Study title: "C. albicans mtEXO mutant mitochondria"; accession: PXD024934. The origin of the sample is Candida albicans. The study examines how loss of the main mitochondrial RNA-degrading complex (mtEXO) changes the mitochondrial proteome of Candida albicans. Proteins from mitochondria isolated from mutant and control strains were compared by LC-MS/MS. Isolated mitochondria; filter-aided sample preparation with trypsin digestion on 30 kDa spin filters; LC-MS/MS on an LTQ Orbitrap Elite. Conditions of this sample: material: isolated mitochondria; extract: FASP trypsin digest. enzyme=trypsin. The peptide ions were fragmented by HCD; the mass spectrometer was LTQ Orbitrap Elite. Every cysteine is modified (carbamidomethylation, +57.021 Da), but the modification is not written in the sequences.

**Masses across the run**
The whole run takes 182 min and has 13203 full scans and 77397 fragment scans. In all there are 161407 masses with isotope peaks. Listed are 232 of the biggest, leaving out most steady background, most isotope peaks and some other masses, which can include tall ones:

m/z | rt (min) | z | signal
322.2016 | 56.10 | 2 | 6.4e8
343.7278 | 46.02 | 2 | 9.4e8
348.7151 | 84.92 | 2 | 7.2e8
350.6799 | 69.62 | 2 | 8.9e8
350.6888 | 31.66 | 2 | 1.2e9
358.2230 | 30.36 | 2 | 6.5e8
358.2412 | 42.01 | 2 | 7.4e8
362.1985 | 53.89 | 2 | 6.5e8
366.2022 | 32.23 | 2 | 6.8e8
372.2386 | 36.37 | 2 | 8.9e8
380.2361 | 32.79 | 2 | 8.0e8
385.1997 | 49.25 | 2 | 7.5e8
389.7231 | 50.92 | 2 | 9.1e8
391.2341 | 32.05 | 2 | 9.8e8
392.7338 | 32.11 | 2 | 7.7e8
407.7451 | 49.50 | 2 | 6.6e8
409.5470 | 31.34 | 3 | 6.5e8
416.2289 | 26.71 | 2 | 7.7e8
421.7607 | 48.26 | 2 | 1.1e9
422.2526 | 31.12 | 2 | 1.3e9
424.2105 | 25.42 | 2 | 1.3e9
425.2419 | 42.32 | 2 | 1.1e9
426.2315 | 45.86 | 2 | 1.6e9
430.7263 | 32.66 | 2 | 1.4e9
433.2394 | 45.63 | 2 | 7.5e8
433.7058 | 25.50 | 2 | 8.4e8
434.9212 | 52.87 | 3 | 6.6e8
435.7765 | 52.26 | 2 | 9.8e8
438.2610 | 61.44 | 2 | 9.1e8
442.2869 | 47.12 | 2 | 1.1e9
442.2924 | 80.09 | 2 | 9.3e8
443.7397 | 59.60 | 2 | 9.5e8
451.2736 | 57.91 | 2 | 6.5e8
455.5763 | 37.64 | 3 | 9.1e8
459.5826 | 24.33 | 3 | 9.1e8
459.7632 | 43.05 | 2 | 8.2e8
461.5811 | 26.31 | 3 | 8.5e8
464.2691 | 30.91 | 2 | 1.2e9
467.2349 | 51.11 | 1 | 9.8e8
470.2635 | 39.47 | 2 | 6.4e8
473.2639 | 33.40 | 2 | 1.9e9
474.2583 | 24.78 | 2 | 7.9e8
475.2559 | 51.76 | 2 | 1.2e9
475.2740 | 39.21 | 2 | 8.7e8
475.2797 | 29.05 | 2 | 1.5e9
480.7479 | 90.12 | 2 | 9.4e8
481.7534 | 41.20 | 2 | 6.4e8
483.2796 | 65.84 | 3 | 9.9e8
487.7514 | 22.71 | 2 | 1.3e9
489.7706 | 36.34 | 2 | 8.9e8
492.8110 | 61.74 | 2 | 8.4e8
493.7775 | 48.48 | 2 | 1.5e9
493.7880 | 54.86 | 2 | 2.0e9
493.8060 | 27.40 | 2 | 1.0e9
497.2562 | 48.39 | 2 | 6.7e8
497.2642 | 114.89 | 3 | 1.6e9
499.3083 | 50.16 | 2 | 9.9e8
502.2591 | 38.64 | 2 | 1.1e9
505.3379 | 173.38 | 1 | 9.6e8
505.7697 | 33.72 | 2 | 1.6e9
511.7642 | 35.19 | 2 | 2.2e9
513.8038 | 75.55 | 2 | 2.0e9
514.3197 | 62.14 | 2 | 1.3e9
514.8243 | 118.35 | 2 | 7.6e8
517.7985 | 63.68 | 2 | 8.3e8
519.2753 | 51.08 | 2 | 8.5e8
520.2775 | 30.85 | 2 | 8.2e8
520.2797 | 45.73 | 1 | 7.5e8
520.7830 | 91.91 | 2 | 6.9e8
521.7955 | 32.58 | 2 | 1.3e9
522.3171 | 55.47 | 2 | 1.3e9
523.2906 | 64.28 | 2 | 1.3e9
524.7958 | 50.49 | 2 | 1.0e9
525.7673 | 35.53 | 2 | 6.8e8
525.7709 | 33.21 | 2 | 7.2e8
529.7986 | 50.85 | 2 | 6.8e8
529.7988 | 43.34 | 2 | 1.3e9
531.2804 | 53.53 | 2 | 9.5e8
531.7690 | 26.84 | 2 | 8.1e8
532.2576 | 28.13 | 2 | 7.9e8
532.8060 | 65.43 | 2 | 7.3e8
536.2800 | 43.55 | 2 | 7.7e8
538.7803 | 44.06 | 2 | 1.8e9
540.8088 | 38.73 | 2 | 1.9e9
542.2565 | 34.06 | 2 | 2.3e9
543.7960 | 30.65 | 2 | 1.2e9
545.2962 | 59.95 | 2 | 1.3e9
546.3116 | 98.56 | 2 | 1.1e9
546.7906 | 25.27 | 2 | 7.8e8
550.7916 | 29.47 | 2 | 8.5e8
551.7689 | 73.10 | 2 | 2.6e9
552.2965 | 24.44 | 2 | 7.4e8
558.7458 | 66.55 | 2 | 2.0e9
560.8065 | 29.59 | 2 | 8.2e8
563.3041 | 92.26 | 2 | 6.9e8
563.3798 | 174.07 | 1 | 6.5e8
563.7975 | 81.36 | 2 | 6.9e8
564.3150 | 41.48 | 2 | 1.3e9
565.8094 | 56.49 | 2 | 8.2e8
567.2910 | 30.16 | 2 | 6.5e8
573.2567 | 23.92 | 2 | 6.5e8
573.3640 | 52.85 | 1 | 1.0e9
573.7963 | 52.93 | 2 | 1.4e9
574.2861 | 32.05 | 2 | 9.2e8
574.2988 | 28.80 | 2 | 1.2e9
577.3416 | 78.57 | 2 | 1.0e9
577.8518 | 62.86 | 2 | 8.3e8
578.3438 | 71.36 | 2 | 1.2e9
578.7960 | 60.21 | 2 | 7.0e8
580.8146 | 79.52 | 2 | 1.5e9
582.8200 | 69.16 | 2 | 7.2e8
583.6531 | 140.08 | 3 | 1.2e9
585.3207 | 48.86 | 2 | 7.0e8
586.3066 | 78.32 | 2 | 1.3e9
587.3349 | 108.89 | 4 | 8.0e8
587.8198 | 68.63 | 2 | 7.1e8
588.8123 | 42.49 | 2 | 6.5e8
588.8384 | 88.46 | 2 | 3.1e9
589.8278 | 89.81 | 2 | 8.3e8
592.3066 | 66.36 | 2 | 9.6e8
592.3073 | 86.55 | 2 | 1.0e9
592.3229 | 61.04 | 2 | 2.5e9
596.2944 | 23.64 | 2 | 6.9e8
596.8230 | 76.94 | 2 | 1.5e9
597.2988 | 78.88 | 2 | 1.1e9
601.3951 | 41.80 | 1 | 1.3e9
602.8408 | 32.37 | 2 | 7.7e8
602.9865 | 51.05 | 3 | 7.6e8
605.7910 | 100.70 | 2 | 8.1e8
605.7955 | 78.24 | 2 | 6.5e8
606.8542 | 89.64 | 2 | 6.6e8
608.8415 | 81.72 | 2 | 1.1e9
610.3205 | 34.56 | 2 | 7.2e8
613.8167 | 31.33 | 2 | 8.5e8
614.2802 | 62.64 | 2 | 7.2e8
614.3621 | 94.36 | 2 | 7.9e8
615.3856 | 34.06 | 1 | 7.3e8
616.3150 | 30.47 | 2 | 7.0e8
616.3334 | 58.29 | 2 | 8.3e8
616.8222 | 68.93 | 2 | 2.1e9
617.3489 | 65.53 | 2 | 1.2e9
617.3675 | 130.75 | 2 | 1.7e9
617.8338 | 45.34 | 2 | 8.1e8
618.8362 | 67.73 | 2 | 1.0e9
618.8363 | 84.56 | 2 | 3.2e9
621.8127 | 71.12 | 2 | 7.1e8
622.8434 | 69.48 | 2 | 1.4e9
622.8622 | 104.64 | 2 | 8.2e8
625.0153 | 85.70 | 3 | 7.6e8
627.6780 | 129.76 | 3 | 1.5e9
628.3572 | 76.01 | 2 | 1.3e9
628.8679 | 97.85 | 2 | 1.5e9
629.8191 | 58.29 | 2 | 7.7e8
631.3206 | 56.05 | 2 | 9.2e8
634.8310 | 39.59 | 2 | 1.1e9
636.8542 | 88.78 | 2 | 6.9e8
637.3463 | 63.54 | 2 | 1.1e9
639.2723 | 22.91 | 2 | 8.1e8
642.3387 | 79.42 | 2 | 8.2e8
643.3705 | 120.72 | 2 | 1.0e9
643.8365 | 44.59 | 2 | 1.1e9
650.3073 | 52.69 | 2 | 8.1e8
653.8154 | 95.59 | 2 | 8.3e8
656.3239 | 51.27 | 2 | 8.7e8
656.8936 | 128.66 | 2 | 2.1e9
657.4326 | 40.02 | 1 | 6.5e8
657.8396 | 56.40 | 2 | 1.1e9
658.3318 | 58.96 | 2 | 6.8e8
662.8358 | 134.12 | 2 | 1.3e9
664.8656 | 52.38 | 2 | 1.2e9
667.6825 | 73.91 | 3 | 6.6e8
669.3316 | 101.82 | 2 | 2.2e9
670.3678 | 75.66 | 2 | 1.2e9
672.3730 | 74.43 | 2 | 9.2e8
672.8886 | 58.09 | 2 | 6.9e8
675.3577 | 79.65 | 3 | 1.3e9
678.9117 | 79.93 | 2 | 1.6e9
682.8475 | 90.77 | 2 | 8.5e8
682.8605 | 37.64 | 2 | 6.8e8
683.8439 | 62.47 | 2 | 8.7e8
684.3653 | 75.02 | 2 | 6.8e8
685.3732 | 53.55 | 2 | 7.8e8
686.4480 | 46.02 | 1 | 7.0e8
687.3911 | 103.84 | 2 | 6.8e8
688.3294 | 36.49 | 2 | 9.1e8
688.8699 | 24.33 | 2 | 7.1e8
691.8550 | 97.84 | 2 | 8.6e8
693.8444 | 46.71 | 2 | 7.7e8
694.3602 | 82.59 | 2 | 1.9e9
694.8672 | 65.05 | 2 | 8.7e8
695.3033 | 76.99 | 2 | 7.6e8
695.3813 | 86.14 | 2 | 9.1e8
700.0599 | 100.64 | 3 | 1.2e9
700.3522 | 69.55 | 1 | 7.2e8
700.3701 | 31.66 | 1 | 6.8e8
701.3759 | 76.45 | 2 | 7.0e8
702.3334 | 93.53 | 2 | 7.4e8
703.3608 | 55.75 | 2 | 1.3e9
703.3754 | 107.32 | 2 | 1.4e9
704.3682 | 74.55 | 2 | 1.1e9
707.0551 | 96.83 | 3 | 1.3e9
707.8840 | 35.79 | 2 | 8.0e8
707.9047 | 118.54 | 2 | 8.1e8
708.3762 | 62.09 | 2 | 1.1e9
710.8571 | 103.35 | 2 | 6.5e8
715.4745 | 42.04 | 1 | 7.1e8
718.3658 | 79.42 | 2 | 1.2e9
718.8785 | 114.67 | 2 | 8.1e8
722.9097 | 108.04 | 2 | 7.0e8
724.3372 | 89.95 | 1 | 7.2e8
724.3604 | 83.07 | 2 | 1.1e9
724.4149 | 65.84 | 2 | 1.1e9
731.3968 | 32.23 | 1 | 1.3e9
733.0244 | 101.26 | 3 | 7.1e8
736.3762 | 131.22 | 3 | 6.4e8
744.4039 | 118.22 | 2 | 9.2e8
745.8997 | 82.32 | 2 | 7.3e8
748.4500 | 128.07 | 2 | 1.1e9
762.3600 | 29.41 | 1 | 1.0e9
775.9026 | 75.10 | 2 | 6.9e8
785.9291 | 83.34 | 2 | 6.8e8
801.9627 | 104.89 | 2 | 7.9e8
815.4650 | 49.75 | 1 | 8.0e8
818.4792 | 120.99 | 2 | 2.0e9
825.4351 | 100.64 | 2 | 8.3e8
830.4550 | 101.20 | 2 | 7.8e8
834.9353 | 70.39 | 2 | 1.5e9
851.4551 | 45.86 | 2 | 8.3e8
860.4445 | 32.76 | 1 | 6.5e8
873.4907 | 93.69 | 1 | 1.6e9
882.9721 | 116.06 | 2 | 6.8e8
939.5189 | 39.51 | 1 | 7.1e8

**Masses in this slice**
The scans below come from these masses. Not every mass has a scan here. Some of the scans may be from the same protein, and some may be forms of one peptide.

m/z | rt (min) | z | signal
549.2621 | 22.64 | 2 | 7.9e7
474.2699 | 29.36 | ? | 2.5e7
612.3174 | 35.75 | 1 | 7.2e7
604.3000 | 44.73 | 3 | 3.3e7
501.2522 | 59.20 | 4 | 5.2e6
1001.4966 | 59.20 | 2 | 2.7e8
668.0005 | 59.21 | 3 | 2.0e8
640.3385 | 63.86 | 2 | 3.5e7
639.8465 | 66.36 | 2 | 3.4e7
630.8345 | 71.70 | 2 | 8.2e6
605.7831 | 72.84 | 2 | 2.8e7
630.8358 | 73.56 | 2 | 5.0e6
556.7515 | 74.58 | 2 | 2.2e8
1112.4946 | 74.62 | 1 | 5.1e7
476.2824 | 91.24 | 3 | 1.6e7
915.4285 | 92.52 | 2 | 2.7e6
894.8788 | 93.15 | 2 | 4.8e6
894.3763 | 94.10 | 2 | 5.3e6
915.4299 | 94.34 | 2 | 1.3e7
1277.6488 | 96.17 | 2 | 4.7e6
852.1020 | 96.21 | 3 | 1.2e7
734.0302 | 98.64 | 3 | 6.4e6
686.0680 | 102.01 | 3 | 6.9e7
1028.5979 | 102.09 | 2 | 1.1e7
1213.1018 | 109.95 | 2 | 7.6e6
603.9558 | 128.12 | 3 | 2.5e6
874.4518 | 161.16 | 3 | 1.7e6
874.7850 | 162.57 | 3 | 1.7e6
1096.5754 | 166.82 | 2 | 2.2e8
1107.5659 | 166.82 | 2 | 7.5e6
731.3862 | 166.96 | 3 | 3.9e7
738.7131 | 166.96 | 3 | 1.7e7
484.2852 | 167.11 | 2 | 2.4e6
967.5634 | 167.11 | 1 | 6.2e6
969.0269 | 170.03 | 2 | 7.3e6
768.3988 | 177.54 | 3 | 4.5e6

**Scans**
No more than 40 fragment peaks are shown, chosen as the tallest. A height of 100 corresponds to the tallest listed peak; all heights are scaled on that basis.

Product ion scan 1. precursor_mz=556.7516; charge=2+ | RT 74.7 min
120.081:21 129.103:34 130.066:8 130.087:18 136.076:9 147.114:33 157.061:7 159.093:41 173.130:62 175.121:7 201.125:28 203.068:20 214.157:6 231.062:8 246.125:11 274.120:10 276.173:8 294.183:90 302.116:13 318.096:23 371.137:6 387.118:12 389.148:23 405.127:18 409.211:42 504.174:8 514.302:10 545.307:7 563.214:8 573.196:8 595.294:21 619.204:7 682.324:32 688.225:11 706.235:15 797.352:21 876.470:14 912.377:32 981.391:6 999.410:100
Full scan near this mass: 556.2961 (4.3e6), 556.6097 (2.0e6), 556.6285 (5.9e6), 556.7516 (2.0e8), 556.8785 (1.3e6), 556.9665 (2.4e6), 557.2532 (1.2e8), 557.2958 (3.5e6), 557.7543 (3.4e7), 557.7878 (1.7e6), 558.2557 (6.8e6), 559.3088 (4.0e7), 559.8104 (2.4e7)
Proposed peptide: ISDDSWDFK (0.99)
Source protein: Pyruvate dehydrogenase E1 component subunit alpha (PDA1, Q5A0Z9)
Annotated peaks: y1 (147.114), y2 (294.183), y3 (409.211), y4 (595.294), y5 (682.324), y6 (797.352), y7 (912.377), y8 (999.410), b2 (201.125), y1-18 (129.103), y1-17 (130.087), y2-18 (276.173), a2 (173.130), SD internal (203.068), DD internal (231.062), SW-28 internal (246.125), SW internal (274.120), WD internal (302.116), SDD internal (318.096), DSW-18 internal (371.137), DSW internal (389.148), SDDS internal (405.127), DDSW internal (504.174), immonium F (120.081), immonium W (159.093)

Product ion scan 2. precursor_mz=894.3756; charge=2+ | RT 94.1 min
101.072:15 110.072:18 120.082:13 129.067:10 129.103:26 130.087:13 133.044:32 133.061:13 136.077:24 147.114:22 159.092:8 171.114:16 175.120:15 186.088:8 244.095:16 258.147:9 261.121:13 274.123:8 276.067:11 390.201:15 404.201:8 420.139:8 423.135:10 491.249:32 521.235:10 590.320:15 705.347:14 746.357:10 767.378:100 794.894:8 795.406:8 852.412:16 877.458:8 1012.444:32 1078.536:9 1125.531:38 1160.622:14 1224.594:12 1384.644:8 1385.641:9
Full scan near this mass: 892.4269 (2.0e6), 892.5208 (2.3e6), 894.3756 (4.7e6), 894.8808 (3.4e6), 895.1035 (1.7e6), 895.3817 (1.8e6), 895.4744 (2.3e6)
Proposed peptide: GADCCVLCFDVTNEK (0.99)
Source protein: Rab family GTPase (YPT72, A0A1D8PHR9)
Annotated peaks: y1 (147.114), y3 (390.201), y4 (491.249), y5 (590.320), y6 (705.347), y7 (852.412), y8 (1012.444), y9 (1125.531), y10 (1224.594), y11 (1384.644), b2 (129.067), b3 (244.095), y1-18 (129.103), y1-17 (130.087), y2-18 (258.147), a2 (101.072), LC internal (274.123), DC internal (276.067), CCV internal (420.139), CFD internal (423.135), immonium F (120.082), immonium C(cam) (133.044), y11 iso1 (1385.641)

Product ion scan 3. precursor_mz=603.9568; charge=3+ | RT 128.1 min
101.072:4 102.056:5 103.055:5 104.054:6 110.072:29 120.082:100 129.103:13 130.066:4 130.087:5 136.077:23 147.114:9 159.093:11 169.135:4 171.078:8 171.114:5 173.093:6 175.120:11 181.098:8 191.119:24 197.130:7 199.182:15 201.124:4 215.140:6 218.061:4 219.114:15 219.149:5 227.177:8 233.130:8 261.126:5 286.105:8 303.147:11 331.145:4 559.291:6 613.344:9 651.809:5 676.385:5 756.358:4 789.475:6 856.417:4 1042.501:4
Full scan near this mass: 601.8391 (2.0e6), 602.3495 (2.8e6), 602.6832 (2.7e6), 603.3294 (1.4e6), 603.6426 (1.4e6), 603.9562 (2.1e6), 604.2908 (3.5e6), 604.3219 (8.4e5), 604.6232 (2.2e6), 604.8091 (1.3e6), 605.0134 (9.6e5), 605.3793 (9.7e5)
Proposed peptide: FATSTPYWTHALMHF (0.75)
Source protein: Very-long-chain 3-oxoacyl-CoA reductase (CAALFM_CR06070WA, Q59V93), if the peptide is right
Annotated peaks: y2 (303.147), y7 (856.417), y8 (1042.501), y10^2+ (651.809), b2 (219.114), a2 (191.119), AT internal (173.093), PY-28 internal (233.130), PY internal (261.126), immonium M (104.054), immonium H (110.072), immonium F (120.082), immonium Y (136.077), immonium W (159.093)

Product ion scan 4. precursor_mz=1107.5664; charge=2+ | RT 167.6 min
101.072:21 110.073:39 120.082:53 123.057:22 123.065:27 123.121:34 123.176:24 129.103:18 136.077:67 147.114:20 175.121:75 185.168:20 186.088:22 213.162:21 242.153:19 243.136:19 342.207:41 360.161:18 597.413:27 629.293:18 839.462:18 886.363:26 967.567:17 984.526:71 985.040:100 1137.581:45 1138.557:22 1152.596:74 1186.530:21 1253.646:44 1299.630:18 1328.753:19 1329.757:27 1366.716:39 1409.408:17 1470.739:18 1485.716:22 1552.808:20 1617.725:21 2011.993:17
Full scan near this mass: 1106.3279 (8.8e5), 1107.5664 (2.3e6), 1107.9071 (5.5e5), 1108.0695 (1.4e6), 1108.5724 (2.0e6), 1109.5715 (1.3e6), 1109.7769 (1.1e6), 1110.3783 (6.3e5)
Proposed peptide: MDILFEDVYVPGSEIPVLR plus a sodium ion in place of a proton (+21.982 Da), site not determined (0.35)
Source protein: Pyruvate dehydrogenase E1 component subunit alpha (PDA1, Q5A0Z9), if the peptide is right
Annotated peaks: y1 (175.121), y5 (597.413), y9 (967.567), y12 (1328.753), y17^2+ (984.526), b3 (360.161), b7 (886.363), b14 (1617.725), DIL internal (342.207), immonium F (120.082), immonium Y (136.077), y12 iso1 (1329.757)

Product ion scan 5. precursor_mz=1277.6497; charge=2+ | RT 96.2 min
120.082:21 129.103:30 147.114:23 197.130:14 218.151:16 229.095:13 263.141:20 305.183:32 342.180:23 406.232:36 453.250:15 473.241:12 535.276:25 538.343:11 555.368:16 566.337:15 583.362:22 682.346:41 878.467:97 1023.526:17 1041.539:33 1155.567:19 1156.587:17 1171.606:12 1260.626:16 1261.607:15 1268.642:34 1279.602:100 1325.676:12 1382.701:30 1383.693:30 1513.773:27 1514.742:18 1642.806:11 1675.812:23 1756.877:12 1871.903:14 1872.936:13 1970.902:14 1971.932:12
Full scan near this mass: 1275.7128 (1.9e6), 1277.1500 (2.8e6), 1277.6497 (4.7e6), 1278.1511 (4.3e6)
Proposed peptide: KLNNITNNQMGGLNYPVFETSAK via the M+1 peak (0.90) / KLNNITNNQMGGLN[+0.9840]YPVFETSAK (0.05)
Source protein: Rab family GTPase (YPT72, A0A1D8PHR9)
Annotated peaks (top candidate): y1 (147.114), y2 (218.151), y3 (305.183), y4 (406.232), y5 (535.276), y6 (682.346), y8 (878.467), y9 (1041.539), y10 (1155.567), y11 (1268.642), y12 (1325.676), y13 (1382.701), b5 (583.362), b10 (1171.606), b15 (1675.812), y1-18 (129.103), b4-17 (453.250), b5-17 (566.337), b9-17 (1023.526), a5 (555.368), PV internal (197.130), NN internal (229.095), LNN internal (342.180), PVFE internal (473.241), immonium F (120.082), y13 iso1 (1383.693)

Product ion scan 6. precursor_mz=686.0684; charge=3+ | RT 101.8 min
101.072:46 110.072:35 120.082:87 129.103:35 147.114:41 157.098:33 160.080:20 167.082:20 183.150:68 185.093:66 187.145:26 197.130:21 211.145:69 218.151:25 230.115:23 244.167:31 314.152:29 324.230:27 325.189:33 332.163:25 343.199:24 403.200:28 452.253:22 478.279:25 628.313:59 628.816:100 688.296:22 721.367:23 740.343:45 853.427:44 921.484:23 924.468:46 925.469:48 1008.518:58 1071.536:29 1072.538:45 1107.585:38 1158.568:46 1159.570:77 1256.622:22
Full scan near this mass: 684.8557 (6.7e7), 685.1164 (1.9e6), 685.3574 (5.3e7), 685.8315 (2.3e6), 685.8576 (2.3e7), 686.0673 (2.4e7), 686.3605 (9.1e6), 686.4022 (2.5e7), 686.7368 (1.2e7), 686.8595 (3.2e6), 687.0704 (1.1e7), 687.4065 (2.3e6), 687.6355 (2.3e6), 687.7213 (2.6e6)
Proposed peptide: ITQIVAPIIVSTVENPHPK (0.90)
Source protein: Very-long-chain 3-oxoacyl-CoA reductase (CAALFM_CR06070WA, Q59V93)
Annotated peaks: y1 (147.114), y2 (244.167), y4 (478.279), y6 (721.367), y8 (921.484), y9 (1008.518), y10 (1107.585), b3 (343.199), y1-18 (129.103), b2-18 (197.130), b3-18 (325.189), a2 (187.145), PII internal (324.230), immonium Q (101.072), immonium H (110.072)
Likely also present: IPSFALCQSFAK [z=2] - b2 (211.145), y2 (218.151), y4 (452.253), y6 (740.343), y7 (853.427), y8 (924.468), y9 (1071.536), y10 (1158.568)

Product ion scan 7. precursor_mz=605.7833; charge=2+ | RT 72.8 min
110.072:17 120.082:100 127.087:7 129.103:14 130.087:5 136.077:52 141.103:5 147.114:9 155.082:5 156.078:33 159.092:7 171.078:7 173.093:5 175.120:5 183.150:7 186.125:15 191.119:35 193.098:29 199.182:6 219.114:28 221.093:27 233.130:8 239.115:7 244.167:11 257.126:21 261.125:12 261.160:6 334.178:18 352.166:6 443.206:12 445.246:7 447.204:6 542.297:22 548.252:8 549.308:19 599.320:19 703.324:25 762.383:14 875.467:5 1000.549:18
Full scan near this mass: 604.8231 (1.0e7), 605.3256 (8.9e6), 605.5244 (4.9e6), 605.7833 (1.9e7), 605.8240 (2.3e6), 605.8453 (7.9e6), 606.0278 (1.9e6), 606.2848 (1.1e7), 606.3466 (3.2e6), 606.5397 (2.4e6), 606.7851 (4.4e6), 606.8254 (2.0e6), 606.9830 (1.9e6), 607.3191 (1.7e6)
Proposed peptide: FATSTPYWTH (0.99)
Source protein: Very-long-chain 3-oxoacyl-CoA reductase (CAALFM_CR06070WA, Q59V93)
Annotated peaks: y1 (156.078), y2 (257.126), y3 (443.206), y5 (703.324), y5^2+ (352.166), b2 (219.114), y2-18 (239.115), a2 (191.119), AT-18 internal (155.082), AT internal (173.093), PY-28 internal (233.130), PY internal (261.125), PYW internal (447.204), TPYW internal (548.252), immonium H (110.072), immonium F (120.082), immonium Y (136.077), immonium W (159.092)

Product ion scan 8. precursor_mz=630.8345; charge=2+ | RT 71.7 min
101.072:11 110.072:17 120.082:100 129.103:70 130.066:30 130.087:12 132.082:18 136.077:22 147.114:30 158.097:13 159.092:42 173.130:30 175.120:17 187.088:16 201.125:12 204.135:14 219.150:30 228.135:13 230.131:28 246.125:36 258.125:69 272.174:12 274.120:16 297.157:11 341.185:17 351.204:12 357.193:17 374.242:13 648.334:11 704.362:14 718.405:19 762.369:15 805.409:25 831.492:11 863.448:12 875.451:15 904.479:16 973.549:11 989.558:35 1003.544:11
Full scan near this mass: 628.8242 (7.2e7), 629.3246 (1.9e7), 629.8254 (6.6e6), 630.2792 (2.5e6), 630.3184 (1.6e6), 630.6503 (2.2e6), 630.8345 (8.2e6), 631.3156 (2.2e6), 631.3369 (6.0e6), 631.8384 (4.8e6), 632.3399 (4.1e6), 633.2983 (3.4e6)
Proposed peptide: WAVVTGASDGIGK (0.99)
Source protein: Very-long-chain 3-oxoacyl-CoA reductase (CAALFM_CR06070WA, Q59V93)
Annotated peaks: y1 (147.114), y2 (204.135), y4 (374.242), y8 (704.362), y9 (805.409), y10 (904.479), y11 (1003.544), b2 (258.125), b3 (357.193), y1-18 (129.103), y1-17 (130.087), a2 (230.131), GIG internal (228.135), immonium W (159.092)

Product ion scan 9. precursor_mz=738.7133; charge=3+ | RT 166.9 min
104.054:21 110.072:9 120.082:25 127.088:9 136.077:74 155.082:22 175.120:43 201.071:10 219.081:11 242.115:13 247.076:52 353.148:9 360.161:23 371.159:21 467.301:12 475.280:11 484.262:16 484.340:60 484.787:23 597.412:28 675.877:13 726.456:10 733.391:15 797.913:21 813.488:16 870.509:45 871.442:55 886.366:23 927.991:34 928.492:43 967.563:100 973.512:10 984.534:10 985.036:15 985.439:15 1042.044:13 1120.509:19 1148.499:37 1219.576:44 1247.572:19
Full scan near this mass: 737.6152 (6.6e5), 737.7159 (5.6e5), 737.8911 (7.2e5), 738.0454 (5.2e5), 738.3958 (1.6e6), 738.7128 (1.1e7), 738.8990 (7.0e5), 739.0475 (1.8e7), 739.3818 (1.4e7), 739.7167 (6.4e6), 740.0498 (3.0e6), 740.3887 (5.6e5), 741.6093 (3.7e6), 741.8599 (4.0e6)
Proposed peptide: MDILFEDVYVPGSEIPVLR + a sodium ion in place of a proton (+21.982 Da) (site open) (0.90)
Source protein: Pyruvate dehydrogenase E1 component subunit alpha (PDA1, Q5A0Z9)
Annotated peaks: y1 (175.120), y5 (597.412), y6 (726.456), y7 (813.488), y8 (870.509), y9 (967.563), y13^2+ (733.391), y14^2+ (797.913), y15^2+ (871.442), y16^2+ (927.991), y17^2+ (984.534), y18^2+ (1042.044), b2 (247.076), b3 (360.161), b7 (886.366), b8 (985.439), b9 (1148.499), b10 (1247.572), y4-17 (467.301), y9-18^2+ (475.280), a2 (219.081), a9 (1120.509), a10 (1219.576), PG-28 internal (127.088), PG internal (155.082), PGS internal (242.115), PGSE internal (371.159), immonium M (104.054), immonium F (120.082), immonium Y (136.077), y16^2+ iso1 (928.492), y17^2+ iso1 (985.036)

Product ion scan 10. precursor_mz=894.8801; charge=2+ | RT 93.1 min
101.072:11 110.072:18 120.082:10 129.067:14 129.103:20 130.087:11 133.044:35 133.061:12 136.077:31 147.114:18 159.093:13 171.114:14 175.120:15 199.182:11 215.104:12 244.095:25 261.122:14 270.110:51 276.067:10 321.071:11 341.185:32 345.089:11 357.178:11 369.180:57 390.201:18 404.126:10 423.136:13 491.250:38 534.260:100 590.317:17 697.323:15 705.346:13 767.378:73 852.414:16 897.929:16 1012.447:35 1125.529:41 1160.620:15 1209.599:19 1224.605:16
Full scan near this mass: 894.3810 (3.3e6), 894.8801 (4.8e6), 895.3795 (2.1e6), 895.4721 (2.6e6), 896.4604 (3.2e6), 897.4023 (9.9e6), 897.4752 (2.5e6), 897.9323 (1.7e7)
Proposed peptide: GADCCVLCFDVTNEK via the M+1 peak (0.99)
Source protein: Rab family GTPase (YPT72, A0A1D8PHR9)
Annotated peaks: y1 (147.114), y3 (390.201), y4 (491.250), y5 (590.317), y6 (705.346), y7 (852.414), y8 (1012.447), y9 (1125.529), y10 (1224.605), b2 (129.067), b3 (244.095), b4 (404.126), y1-18 (129.103), y1-17 (130.087), a2 (101.072), CFD internal (423.136), immonium F (120.082), immonium C(cam) (133.044)

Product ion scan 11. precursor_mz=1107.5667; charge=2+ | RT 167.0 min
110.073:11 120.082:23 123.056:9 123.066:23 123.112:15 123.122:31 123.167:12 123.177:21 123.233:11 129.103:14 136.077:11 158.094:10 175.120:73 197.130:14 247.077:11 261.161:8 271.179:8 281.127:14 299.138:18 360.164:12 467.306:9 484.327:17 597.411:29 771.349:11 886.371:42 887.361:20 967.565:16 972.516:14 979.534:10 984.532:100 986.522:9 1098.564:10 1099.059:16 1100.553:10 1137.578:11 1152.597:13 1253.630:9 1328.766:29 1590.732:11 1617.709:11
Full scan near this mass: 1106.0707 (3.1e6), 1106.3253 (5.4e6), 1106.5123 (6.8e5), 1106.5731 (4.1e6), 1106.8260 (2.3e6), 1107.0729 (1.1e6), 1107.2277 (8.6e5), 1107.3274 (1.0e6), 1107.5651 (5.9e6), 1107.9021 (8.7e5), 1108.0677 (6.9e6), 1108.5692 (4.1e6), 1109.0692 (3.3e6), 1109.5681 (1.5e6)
Proposed peptide: MDILFEDVYVPGSEIPVLR plus a sodium ion in place of a proton (+21.982 Da), site not determined (0.40)
Source protein: Pyruvate dehydrogenase E1 component subunit alpha (PDA1, Q5A0Z9), if the peptide is right
Annotated peaks: y1 (175.120), y4 (484.327), y5 (597.411), y9 (967.565), y12 (1328.766), y17^2+ (984.532), b2 (247.077), b3 (360.164), b6 (771.349), b7 (886.371), b14 (1617.709), y1-17 (158.094), y2-17 (271.179), y4-17 (467.306), precursor-18^2+ (1098.564), precursor-17^2+ (1099.059), VP internal (197.130), LF internal (261.161), immonium F (120.082), immonium Y (136.077)

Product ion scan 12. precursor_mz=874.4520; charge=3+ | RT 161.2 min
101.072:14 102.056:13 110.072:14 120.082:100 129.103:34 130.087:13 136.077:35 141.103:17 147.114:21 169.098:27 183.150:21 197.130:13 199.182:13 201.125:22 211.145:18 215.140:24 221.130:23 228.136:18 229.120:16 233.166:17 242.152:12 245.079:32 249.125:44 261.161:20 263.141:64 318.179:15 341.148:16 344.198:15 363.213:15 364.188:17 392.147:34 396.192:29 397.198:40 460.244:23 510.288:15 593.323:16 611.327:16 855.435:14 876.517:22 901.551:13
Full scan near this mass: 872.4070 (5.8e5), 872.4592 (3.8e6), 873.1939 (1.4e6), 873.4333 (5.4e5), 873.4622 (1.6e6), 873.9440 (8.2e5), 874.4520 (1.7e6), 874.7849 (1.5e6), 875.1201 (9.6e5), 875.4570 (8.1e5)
Proposed peptide: DEFLVQSNVSNPQDFPFIIIGNK (0.90)
Source protein: Rab family GTPase (YPT72, A0A1D8PHR9)
Annotated peaks: y1 (147.114), y2 (261.161), y3 (318.179), y8 (901.551), b2 (245.079), b3 (392.147), y1-18 (129.103), y1-17 (130.087), PQD internal (341.148), immonium Q (101.072), immonium E (102.056), immonium F (120.082)

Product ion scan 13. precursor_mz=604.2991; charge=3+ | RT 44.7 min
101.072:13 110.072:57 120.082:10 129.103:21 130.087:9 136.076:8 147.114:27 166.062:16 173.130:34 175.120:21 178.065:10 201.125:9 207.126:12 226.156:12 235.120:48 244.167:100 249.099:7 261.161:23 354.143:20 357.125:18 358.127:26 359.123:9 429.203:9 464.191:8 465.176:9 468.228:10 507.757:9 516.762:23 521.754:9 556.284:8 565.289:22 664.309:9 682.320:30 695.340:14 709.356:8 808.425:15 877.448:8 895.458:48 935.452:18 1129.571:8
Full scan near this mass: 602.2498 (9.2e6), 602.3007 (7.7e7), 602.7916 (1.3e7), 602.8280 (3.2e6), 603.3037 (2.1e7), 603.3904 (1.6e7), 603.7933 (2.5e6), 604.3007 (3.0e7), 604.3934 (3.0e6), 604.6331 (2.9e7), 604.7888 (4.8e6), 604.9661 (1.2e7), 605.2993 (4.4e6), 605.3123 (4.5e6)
Proposed peptide: SLQHTDPHSLEYVER (0.75)
Annotated peaks: y1 (175.120), y5 (695.340), y6 (808.425), y7 (895.458), y8^2+ (516.762), y9 (1129.571), y9^2+ (565.289), b2 (201.125), b6 (682.320), y7-18 (877.448), y8-18^2+ (507.757), y9-18^2+ (556.284), b6-18 (664.309), a2 (173.130), PH-28 internal (207.126), PH internal (235.120), HTD internal (354.143), immonium Q (101.072), immonium H (110.072), immonium Y (136.076)

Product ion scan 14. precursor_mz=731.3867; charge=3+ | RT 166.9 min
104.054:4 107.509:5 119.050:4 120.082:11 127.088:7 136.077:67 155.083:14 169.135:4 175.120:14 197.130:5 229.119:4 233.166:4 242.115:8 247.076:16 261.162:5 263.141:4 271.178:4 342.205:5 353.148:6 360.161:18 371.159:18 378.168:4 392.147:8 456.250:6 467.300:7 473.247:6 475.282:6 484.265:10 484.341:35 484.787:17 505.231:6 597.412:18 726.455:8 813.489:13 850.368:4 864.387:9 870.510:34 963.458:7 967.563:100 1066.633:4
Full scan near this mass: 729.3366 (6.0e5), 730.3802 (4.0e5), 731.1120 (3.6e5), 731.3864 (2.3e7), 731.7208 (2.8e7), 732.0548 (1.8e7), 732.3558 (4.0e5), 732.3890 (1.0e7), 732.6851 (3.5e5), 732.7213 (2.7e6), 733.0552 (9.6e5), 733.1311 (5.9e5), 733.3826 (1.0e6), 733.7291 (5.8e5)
Compared with scan 9, this peptide measures about 21.98 Da lighter. The peaks in common include that scan's b2, b3, y1, y5, y6, y7, y8 and y9. Moved by the same mass: scan 9's b7 to 864.387, b8 to 963.458.
Proposed peptide: MDILFEDVYVPGSEIPVLR (0.99)
Source protein: Pyruvate dehydrogenase E1 component subunit alpha (PDA1, Q5A0Z9)
Annotated peaks: y1 (175.120), y5 (597.412), y6 (726.455), y7 (813.489), y8 (870.510), y9 (967.563), y10 (1066.633), b2 (247.076), b3 (360.161), b4 (473.247), b7 (864.387), b8 (963.458), y2-17 (271.178), y4-17 (467.300), y9-18^2+ (475.282), PG-28 internal (127.088), PG internal (155.083), VP-28 internal (169.135), VP internal (197.130), DI internal (229.119), LF-28 internal (233.166), PGS internal (242.115), LF internal (261.162), VY internal (263.141), DIL internal (342.205), PGSE internal (371.159), DVY internal (378.168), FED internal (392.147), LFED internal (505.231), immonium M (104.054), immonium F (120.082), immonium Y (136.077)

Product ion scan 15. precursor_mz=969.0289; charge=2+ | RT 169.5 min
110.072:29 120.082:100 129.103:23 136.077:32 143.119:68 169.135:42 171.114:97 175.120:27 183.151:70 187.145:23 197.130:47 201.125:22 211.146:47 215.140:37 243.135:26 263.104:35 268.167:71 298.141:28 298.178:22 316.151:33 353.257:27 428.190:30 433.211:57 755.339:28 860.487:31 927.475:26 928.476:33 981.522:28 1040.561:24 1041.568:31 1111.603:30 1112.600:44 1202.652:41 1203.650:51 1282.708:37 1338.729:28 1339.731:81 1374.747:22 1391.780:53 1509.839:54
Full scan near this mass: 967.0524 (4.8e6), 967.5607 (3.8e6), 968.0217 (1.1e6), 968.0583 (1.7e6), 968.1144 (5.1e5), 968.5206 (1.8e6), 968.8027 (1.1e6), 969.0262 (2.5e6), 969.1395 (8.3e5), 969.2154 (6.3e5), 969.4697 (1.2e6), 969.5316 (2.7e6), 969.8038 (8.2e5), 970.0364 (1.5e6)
Proposed peptide: AVFDLPVTILINNVGQSH (0.60)
Source protein: Very-long-chain 3-oxoacyl-CoA reductase (CAALFM_CR06070WA, Q59V93), if the peptide is right
Annotated peaks: y4 (428.190), y7 (755.339), y9 (981.522), y13 (1391.780), b2 (171.114), b4 (433.211), b14 (1509.839), y13-17 (1374.747), a2 (143.119), PVT internal (298.178), immonium H (110.072), immonium F (120.082)

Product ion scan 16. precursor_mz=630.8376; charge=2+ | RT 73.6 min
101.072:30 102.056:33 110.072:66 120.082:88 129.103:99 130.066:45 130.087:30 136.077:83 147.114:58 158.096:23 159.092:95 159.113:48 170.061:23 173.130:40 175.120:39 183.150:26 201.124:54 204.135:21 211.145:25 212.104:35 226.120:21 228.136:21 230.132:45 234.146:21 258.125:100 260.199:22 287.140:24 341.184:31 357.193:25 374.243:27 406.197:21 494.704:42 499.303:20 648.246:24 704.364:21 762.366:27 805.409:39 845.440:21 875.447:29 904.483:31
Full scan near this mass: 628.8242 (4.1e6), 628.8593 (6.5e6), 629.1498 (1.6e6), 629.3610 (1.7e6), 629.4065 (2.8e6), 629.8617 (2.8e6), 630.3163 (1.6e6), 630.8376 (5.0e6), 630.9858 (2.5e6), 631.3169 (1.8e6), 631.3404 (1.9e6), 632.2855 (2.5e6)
The same precursor as scan 8, but 2 min later. Shared peaks include scan 8's b2, b3, y1, y2, y4, y8, y9 and y10.
Proposed peptide: WAVVTGASDGIGK (0.99)
Source protein: Very-long-chain 3-oxoacyl-CoA reductase (CAALFM_CR06070WA, Q59V93)
Annotated peaks: y1 (147.114), y2 (204.135), y4 (374.243), y8 (704.364), y9 (805.409), y10 (904.483), b2 (258.125), b3 (357.193), y1-18 (129.103), y1-17 (130.087), a2 (230.132), GIG internal (228.136), immonium W (159.092)

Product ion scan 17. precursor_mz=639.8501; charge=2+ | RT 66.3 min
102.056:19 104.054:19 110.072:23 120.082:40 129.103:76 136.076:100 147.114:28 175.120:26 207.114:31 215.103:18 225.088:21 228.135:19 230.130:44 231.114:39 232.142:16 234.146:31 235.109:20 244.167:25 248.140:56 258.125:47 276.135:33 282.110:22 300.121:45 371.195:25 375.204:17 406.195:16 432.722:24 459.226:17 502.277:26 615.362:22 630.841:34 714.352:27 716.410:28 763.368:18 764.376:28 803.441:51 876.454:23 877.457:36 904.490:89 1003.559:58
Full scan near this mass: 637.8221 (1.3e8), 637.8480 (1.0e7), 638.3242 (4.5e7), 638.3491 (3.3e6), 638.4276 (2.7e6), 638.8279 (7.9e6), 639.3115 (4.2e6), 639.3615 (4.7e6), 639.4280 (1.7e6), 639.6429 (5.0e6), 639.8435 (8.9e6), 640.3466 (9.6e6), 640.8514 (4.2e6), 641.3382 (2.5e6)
Proposed peptide: QFVTSTLNGVGR (0.99)
Source protein: Very-long-chain 3-oxoacyl-CoA reductase (CAALFM_CR06070WA, Q59V93)
Annotated peaks: y1 (175.120), y2 (232.142), y5 (502.277), y6 (615.362), y7 (716.410), y8 (803.441), y9 (904.490), y10 (1003.559), b2 (276.135), b3 (375.204), b2-18 (258.125), b4-17 (459.226), a2 (248.140), precursor-18^2+ (630.841), LN internal (228.135), immonium F (120.082)

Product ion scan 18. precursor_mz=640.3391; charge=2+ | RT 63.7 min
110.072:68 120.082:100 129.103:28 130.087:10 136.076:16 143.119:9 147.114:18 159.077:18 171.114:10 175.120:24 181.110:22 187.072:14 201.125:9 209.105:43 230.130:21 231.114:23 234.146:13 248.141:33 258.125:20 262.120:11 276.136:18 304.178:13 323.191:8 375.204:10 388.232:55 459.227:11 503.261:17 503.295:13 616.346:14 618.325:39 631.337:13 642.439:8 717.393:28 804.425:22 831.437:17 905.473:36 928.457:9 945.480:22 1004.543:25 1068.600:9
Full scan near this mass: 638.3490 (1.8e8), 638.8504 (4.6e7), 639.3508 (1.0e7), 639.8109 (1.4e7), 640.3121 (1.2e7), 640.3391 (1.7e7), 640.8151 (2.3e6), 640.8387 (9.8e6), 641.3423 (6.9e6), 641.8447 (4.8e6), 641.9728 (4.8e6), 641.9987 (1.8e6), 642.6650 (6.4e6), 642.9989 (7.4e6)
Compared with scan 17, this peptide measures about 0.98 Da heavier. Shared peaks include that scan's b2, b3 and y1. Moved by the same mass: that scan's y5 to 503.261, y6 to 616.346, y7 to 717.393, y8 to 804.425, y9 to 905.473.
Proposed peptide: QFVTSTLN[+0.9840]GVGR (0.99)
Source protein: Very-long-chain 3-oxoacyl-CoA reductase (CAALFM_CR06070WA, Q59V93)
Annotated peaks: y1 (175.120), y4 (388.232), y5 (503.261), y6 (616.346), y7 (717.393), y8 (804.425), y9 (905.473), y10 (1004.543), b2 (276.136), b3 (375.204), b2-18 (258.125), b4-17 (459.227), a2 (248.141), precursor-18^2+ (631.337), VT internal (201.125), immonium F (120.082)

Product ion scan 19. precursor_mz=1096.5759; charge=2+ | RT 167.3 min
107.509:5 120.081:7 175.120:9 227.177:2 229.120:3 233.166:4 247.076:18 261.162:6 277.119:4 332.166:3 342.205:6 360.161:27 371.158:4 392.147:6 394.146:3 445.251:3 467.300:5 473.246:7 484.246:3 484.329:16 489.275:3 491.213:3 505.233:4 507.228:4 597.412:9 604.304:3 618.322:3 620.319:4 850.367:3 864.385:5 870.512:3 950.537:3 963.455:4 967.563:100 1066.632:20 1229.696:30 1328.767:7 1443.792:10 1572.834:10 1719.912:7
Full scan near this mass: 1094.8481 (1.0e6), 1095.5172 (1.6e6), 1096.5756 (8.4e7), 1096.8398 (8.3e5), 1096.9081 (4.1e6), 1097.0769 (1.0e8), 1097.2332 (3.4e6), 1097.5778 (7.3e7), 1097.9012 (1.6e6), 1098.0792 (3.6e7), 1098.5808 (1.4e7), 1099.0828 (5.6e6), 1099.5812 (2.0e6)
The same neutral mass as scan 14, in a different charge state and at about the same time. Recurring here: scan 14's b4, b7, b8, y1, y5, y8, y9 and y10.
Proposed peptide: MDILFEDVYVPGSEIPVLR (0.99)
Source protein: Pyruvate dehydrogenase E1 component subunit alpha (PDA1, Q5A0Z9)
Annotated peaks: y1 (175.120), y4 (484.329), y5 (597.412), y8 (870.512), y9 (967.563), y10 (1066.632), y11 (1229.696), y12 (1328.767), y13 (1443.792), y14 (1572.834), y15 (1719.912), b2 (247.076), b3 (360.161), b4 (473.246), b5 (620.319), b7 (864.385), b8 (963.455), y4-17 (467.300), y9-17 (950.537), a3 (332.166), a4 (445.251), IL internal (227.177), DI internal (229.120), LF-28 internal (233.166), LF internal (261.162), FE internal (277.119), DIL internal (342.205), PGSE internal (371.158), FED internal (392.147), PGSEI internal (484.246), DILF internal (489.275), FEDV internal (491.213), LFED internal (505.233), immonium F (120.081)

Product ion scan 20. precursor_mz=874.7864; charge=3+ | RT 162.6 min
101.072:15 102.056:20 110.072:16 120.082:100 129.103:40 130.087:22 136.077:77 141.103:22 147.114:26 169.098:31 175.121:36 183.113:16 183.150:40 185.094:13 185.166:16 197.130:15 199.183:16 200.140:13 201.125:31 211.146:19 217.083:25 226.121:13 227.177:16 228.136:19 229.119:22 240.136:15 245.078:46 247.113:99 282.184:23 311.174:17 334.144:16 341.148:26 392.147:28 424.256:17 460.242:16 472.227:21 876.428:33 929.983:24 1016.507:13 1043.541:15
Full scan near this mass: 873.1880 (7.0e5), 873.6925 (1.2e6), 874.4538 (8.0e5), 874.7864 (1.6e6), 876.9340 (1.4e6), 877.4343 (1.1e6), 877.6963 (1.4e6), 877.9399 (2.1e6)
Proposed peptide: KQQSLARFFGGITPPSGSNSTSPEK via the M+1 peak (0.25)
Annotated peaks: y1 (147.114), y4 (460.242), y1-18 (129.103), y1-17 (130.087), b2-17 (240.136), immonium Q (101.072), immonium E (102.056), immonium F (120.082)

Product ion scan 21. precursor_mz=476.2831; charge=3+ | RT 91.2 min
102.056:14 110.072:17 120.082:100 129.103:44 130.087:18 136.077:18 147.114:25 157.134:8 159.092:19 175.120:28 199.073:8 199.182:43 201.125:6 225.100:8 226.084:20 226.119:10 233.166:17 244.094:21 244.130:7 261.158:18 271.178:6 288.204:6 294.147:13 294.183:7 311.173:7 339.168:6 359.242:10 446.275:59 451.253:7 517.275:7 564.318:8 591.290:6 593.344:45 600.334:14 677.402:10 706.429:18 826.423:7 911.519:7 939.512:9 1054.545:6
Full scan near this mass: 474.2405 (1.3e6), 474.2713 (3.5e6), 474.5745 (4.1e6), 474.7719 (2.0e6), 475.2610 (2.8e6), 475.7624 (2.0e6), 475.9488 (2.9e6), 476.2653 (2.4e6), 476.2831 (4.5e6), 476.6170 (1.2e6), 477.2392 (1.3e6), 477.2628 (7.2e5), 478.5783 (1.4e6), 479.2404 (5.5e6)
Proposed peptide: unassigned

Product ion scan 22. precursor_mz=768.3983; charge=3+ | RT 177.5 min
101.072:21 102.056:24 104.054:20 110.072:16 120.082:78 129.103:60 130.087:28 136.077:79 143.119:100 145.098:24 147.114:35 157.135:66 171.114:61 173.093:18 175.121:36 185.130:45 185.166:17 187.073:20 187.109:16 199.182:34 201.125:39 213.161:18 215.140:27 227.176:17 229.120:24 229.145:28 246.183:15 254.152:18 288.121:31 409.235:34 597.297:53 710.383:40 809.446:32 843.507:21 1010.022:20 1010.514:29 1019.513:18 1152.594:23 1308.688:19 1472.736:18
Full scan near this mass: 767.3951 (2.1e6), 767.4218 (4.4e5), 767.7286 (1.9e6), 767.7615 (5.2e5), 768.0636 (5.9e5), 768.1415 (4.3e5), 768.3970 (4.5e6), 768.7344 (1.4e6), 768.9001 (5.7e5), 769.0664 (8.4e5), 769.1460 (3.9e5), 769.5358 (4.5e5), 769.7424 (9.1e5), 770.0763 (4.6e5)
Proposed peptide: unidentified

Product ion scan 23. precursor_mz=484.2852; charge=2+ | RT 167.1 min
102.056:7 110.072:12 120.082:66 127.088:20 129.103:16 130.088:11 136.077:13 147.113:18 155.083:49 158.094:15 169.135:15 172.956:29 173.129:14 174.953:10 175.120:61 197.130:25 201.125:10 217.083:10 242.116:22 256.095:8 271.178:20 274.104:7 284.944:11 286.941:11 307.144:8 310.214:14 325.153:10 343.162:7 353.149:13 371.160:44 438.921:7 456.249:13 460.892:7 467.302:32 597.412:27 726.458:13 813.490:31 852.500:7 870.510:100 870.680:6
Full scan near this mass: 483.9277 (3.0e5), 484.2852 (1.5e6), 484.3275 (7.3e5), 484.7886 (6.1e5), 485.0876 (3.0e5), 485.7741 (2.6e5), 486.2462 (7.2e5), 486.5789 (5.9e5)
Against scan 19, the neutral mass is about 1224.58 Da lighter. Shared peaks include that scan's y1, y5 and y8.
Proposed peptide: PGSEIPVLR (0.99)
Source protein: Pyruvate dehydrogenase E1 component subunit alpha (PDA1, Q5A0Z9)
Annotated peaks: y1 (175.120), y5 (597.412), y6 (726.458), y7 (813.490), y8 (870.510), b2 (155.083), b3 (242.116), b4 (371.160), y1-17 (158.094), y2-17 (271.178), y4-17 (467.302), y8-18 (852.500), b4-18 (353.149), a2 (127.088), a4 (343.162), PV-28 internal (169.135), PV internal (197.130), SE internal (217.083), GSE-18 internal (256.095), GSE internal (274.104), IPV internal (310.214), immonium E (102.056)

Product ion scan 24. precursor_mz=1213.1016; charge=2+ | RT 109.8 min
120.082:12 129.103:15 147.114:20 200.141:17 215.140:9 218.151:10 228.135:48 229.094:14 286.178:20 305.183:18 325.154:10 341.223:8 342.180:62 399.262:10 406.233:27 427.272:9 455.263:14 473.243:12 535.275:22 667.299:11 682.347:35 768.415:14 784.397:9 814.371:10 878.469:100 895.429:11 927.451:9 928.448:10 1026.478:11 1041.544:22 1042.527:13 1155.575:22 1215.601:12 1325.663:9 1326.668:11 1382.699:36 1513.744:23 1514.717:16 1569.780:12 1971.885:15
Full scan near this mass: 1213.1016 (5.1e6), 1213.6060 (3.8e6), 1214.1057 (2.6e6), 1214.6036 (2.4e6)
Proposed peptide: LNNITNNQMGGLNYPVFETSAK (0.99)
Source protein: Rab family GTPase (YPT72, A0A1D8PHR9)
Annotated peaks: y1 (147.114), y2 (218.151), y3 (305.183), y4 (406.233), y5 (535.275), y6 (682.347), y8 (878.469), y9 (1041.544), y10 (1155.575), y13 (1382.699), y14 (1513.744), y19^2+ (1042.527), b2 (228.135), b3 (342.180), b4 (455.263), b7 (784.397), y1-18 (129.103), b3-17 (325.154), b8-17 (895.429), b9-17 (1026.478), a2 (200.141), a4 (427.272), IT internal (215.140), NN internal (229.094), PVFE internal (473.243), immonium F (120.082)

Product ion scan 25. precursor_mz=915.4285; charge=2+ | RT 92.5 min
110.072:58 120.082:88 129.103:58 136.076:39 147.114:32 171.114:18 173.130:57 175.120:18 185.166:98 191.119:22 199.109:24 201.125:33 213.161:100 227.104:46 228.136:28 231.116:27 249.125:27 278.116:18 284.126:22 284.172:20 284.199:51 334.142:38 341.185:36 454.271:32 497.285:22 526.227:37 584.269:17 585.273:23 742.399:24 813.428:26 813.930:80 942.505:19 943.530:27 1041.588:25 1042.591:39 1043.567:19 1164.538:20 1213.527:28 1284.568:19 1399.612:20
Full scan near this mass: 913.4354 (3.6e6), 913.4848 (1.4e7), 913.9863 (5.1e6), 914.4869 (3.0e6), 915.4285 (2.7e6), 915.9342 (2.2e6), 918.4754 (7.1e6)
Proposed peptide: IVAFDASTDDEENYLK (0.90)
Source protein: Very-long-chain 3-oxoacyl-CoA reductase (CAALFM_CR06070WA, Q59V93)
Annotated peaks: y1 (147.114), y10 (1213.527), y11 (1284.568), b2 (213.161), b3 (284.199), y1-18 (129.103), a2 (185.166), AFD internal (334.142), immonium F (120.082), immonium Y (136.076)

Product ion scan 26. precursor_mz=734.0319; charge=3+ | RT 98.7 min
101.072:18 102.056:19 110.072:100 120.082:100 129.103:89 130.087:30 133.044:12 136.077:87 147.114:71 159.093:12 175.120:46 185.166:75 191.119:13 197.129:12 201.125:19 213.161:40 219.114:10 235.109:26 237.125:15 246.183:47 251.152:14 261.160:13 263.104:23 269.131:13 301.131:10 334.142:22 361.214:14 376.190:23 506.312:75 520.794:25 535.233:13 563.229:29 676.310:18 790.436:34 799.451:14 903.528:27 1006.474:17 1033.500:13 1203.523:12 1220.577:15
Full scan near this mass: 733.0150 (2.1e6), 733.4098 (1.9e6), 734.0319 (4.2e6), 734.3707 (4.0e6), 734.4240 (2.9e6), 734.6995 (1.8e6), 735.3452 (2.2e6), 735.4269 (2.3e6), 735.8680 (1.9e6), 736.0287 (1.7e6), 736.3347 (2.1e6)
Proposed peptide: IVAFDASTDDEENYLKLEK (0.55)
Source protein: Very-long-chain 3-oxoacyl-CoA reductase (CAALFM_CR06070WA, Q59V93), if the peptide is right
Annotated peaks: y1 (147.114), b2 (213.161), y1-18 (129.103), y1-17 (130.087), a2 (185.166), AFD internal (334.142), immonium E (102.056), immonium F (120.082), immonium Y (136.077)

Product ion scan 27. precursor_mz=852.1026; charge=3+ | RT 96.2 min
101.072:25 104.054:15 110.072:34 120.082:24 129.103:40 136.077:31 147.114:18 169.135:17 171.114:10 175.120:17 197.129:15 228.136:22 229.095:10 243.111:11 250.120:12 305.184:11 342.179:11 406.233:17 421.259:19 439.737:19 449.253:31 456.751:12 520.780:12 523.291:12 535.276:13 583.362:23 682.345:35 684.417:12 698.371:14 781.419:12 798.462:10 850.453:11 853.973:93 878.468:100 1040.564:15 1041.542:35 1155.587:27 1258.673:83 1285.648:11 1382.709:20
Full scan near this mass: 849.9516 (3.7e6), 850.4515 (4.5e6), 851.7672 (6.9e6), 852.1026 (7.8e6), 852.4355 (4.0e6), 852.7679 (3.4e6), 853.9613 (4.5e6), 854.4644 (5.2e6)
Proposed peptide: KLNNITNNQMGGLNYPVFETSAK via the M+1 peak (0.99)
Source protein: Rab family GTPase (YPT72, A0A1D8PHR9)
Annotated peaks: y1 (147.114), y3 (305.184), y4 (406.233), y5 (535.276), y6 (682.345), y7 (781.419), y8 (878.468), y8^2+ (439.737), y9 (1041.542), y10 (1155.587), y13 (1382.709), b5 (583.362), b6 (684.417), b7 (798.462), b8^2+ (456.751), b9 (1040.564), b9^2+ (520.780), b12 (1285.648), y1-18 (129.103), PV-28 internal (169.135), GL internal (171.114), PV internal (197.129), LN internal (228.136), NN internal (229.095), NQ internal (243.111), LNN internal (342.179), immonium Q (101.072), immonium M (104.054), immonium F (120.082), immonium Y (136.077)

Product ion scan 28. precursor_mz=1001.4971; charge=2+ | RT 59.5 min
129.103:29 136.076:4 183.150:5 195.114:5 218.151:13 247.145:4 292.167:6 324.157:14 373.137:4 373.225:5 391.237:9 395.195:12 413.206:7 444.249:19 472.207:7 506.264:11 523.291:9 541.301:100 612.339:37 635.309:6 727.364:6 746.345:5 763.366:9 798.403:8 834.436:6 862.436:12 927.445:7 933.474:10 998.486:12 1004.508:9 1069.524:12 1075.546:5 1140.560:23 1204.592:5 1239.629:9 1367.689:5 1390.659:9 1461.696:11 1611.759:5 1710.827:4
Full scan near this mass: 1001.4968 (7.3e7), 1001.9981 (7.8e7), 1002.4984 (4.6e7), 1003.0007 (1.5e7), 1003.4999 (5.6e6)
Proposed peptide: KYVDEQVAAAEADAPPEAK (0.99)
Source protein: Pyruvate dehydrogenase E1 component subunit alpha (PDA1, Q5A0Z9)
Annotated peaks: y2 (218.151), y4 (444.249), y5 (541.301), y6 (612.339), y7 (727.364), y8 (798.403), y9 (927.445), y10 (998.486), y11 (1069.524), y12 (1140.560), y13 (1239.629), y14 (1367.689), y16 (1611.759), y17 (1710.827), b2 (292.167), b3 (391.237), b4 (506.264), b5 (635.309), b6 (763.366), b7 (862.436), b8 (933.474), b9 (1004.508), b10 (1075.546), b11 (1204.592), b13 (1390.659), b14 (1461.696), y1-18 (129.103), y5-18 (523.291), b3-18 (373.225), b6-17 (746.345), a7 (834.436), PP internal (195.114), PPE internal (324.157), DEQ internal (373.137), APPE internal (395.195), VDEQ internal (472.207), immonium Y (136.076)

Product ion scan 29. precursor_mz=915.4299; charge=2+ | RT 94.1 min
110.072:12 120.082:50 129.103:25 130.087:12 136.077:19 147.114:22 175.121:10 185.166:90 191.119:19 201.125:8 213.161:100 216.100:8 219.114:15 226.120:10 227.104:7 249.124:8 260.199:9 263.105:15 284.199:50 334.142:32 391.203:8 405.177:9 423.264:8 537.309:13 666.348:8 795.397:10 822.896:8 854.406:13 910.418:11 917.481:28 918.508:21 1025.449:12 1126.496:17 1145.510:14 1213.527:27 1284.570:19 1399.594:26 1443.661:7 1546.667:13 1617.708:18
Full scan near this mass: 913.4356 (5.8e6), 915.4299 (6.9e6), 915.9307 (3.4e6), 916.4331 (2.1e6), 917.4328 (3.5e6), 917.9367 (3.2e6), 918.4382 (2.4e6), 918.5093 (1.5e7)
Same precursor as scan 25, but 2 min later. Shared peaks include that scan's b2, b3, y1, y10 and y11.
Proposed peptide: IVAFDASTDDEENYLK (0.99)
Source protein: Very-long-chain 3-oxoacyl-CoA reductase (CAALFM_CR06070WA, Q59V93)
Annotated peaks: y1 (147.114), y2 (260.199), y3 (423.264), y4 (537.309), y5 (666.348), y6 (795.397), y7 (910.418), y8 (1025.449), y9 (1126.496), y10 (1213.527), y11 (1284.570), y12 (1399.594), y13 (1546.667), y14 (1617.708), b2 (213.161), b3 (284.199), y1-18 (129.103), y1-17 (130.087), a2 (185.166), AF-28 internal (191.119), AF internal (219.114), FD internal (263.105), AFD internal (334.142), NYL internal (391.203), AFDA internal (405.177), immonium F (120.082), immonium Y (136.077)

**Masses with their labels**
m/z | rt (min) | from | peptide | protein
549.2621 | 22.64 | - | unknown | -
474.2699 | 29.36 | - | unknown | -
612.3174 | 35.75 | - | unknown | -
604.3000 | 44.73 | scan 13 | SLQHTDPHSLEYVER (uncertain) | -
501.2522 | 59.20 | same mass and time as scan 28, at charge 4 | KYVDEQVAAAEADAPPEAK | PDA1
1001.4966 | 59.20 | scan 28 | KYVDEQVAAAEADAPPEAK | PDA1
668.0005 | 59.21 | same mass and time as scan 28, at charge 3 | KYVDEQVAAAEADAPPEAK | PDA1
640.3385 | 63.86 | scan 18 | QFVTSTLN[+0.9840]GVGR | CAALFM_CR06070WA
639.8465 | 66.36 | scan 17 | QFVTSTLNGVGR | CAALFM_CR06070WA
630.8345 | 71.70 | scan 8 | WAVVTGASDGIGK | CAALFM_CR06070WA
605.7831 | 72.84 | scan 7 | FATSTPYWTH | CAALFM_CR06070WA
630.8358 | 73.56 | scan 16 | WAVVTGASDGIGK | CAALFM_CR06070WA
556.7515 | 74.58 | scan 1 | ISDDSWDFK | PDA1
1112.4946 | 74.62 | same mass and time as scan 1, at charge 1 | ISDDSWDFK | PDA1
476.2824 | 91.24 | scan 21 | unknown | -
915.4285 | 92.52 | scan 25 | IVAFDASTDDEENYLK | CAALFM_CR06070WA
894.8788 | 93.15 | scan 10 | GADCCVLCFDVTNEK via the M+1 peak | YPT72
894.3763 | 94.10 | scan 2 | GADCCVLCFDVTNEK | YPT72
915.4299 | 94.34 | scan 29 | IVAFDASTDDEENYLK | CAALFM_CR06070WA
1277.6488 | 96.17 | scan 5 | KLNNITNNQMGGLNYPVFETSAK via the M+1 peak | YPT72
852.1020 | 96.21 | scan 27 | KLNNITNNQMGGLNYPVFETSAK via the M+1 peak | YPT72
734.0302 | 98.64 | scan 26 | IVAFDASTDDEENYLKLEK (uncertain) | CAALFM_CR06070WA, if the peptide is right
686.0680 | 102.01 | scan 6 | ITQIVAPIIVSTVENPHPK | CAALFM_CR06070WA
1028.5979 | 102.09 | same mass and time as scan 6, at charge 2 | ITQIVAPIIVSTVENPHPK | CAALFM_CR06070WA
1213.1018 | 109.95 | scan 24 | LNNITNNQMGGLNYPVFETSAK | YPT72
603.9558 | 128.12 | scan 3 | FATSTPYWTHALMHF (uncertain) | CAALFM_CR06070WA, if the peptide is right
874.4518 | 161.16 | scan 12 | DEFLVQSNVSNPQDFPFIIIGNK | YPT72
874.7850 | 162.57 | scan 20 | KQQSLARFFGGITPPSGSNSTSPEK via the M+1 peak (only a guess) | -
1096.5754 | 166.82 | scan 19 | MDILFEDVYVPGSEIPVLR | PDA1
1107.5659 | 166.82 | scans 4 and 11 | MDILFEDVYVPGSEIPVLR and a sodium ion in place of a proton (+21.982 Da), position not fixed by the fragments (only a guess) | PDA1, if the peptide is right
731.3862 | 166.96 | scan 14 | MDILFEDVYVPGSEIPVLR | PDA1
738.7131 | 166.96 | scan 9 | MDILFEDVYVPGSEIPVLR with a sodium ion in place of a proton (+21.982 Da); the site is not settled | PDA1
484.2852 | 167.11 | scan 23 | PGSEIPVLR | PDA1
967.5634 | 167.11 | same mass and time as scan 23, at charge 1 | PGSEIPVLR | PDA1
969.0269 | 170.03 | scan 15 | AVFDLPVTILINNVGQSH (uncertain) | CAALFM_CR06070WA, if the peptide is right
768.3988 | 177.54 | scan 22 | unknown | -

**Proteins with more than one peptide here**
- Scans 1, 9, 14, 19, 23 and 28: 4 peptides of Pyruvate dehydrogenase E1 component subunit alpha (PDA1, Q5A0Z9). These scans cover residues 344-381 and 384-392 of its 401 residues. Scans 4 and 11 may belong here too.
- Scans 2, 5, 10, 12, 24 and 27: 4 peptides of Rab family GTPase (YPT72, A0A1D8PHR9). These scans cover residues 83-97, 107-129 and 144-166 of its 217 residues.
- Scans 6, 7, 8, 16, 17, 18, 25 and 29: 5 peptides of Very-long-chain 3-oxoacyl-CoA reductase (CAALFM_CR06070WA, Q59V93). These scans cover residues 63-75, 115-130, 179-197, 273-284 and 292-301 of its 349 residues. Scans 3, 15 and 26 may belong here too.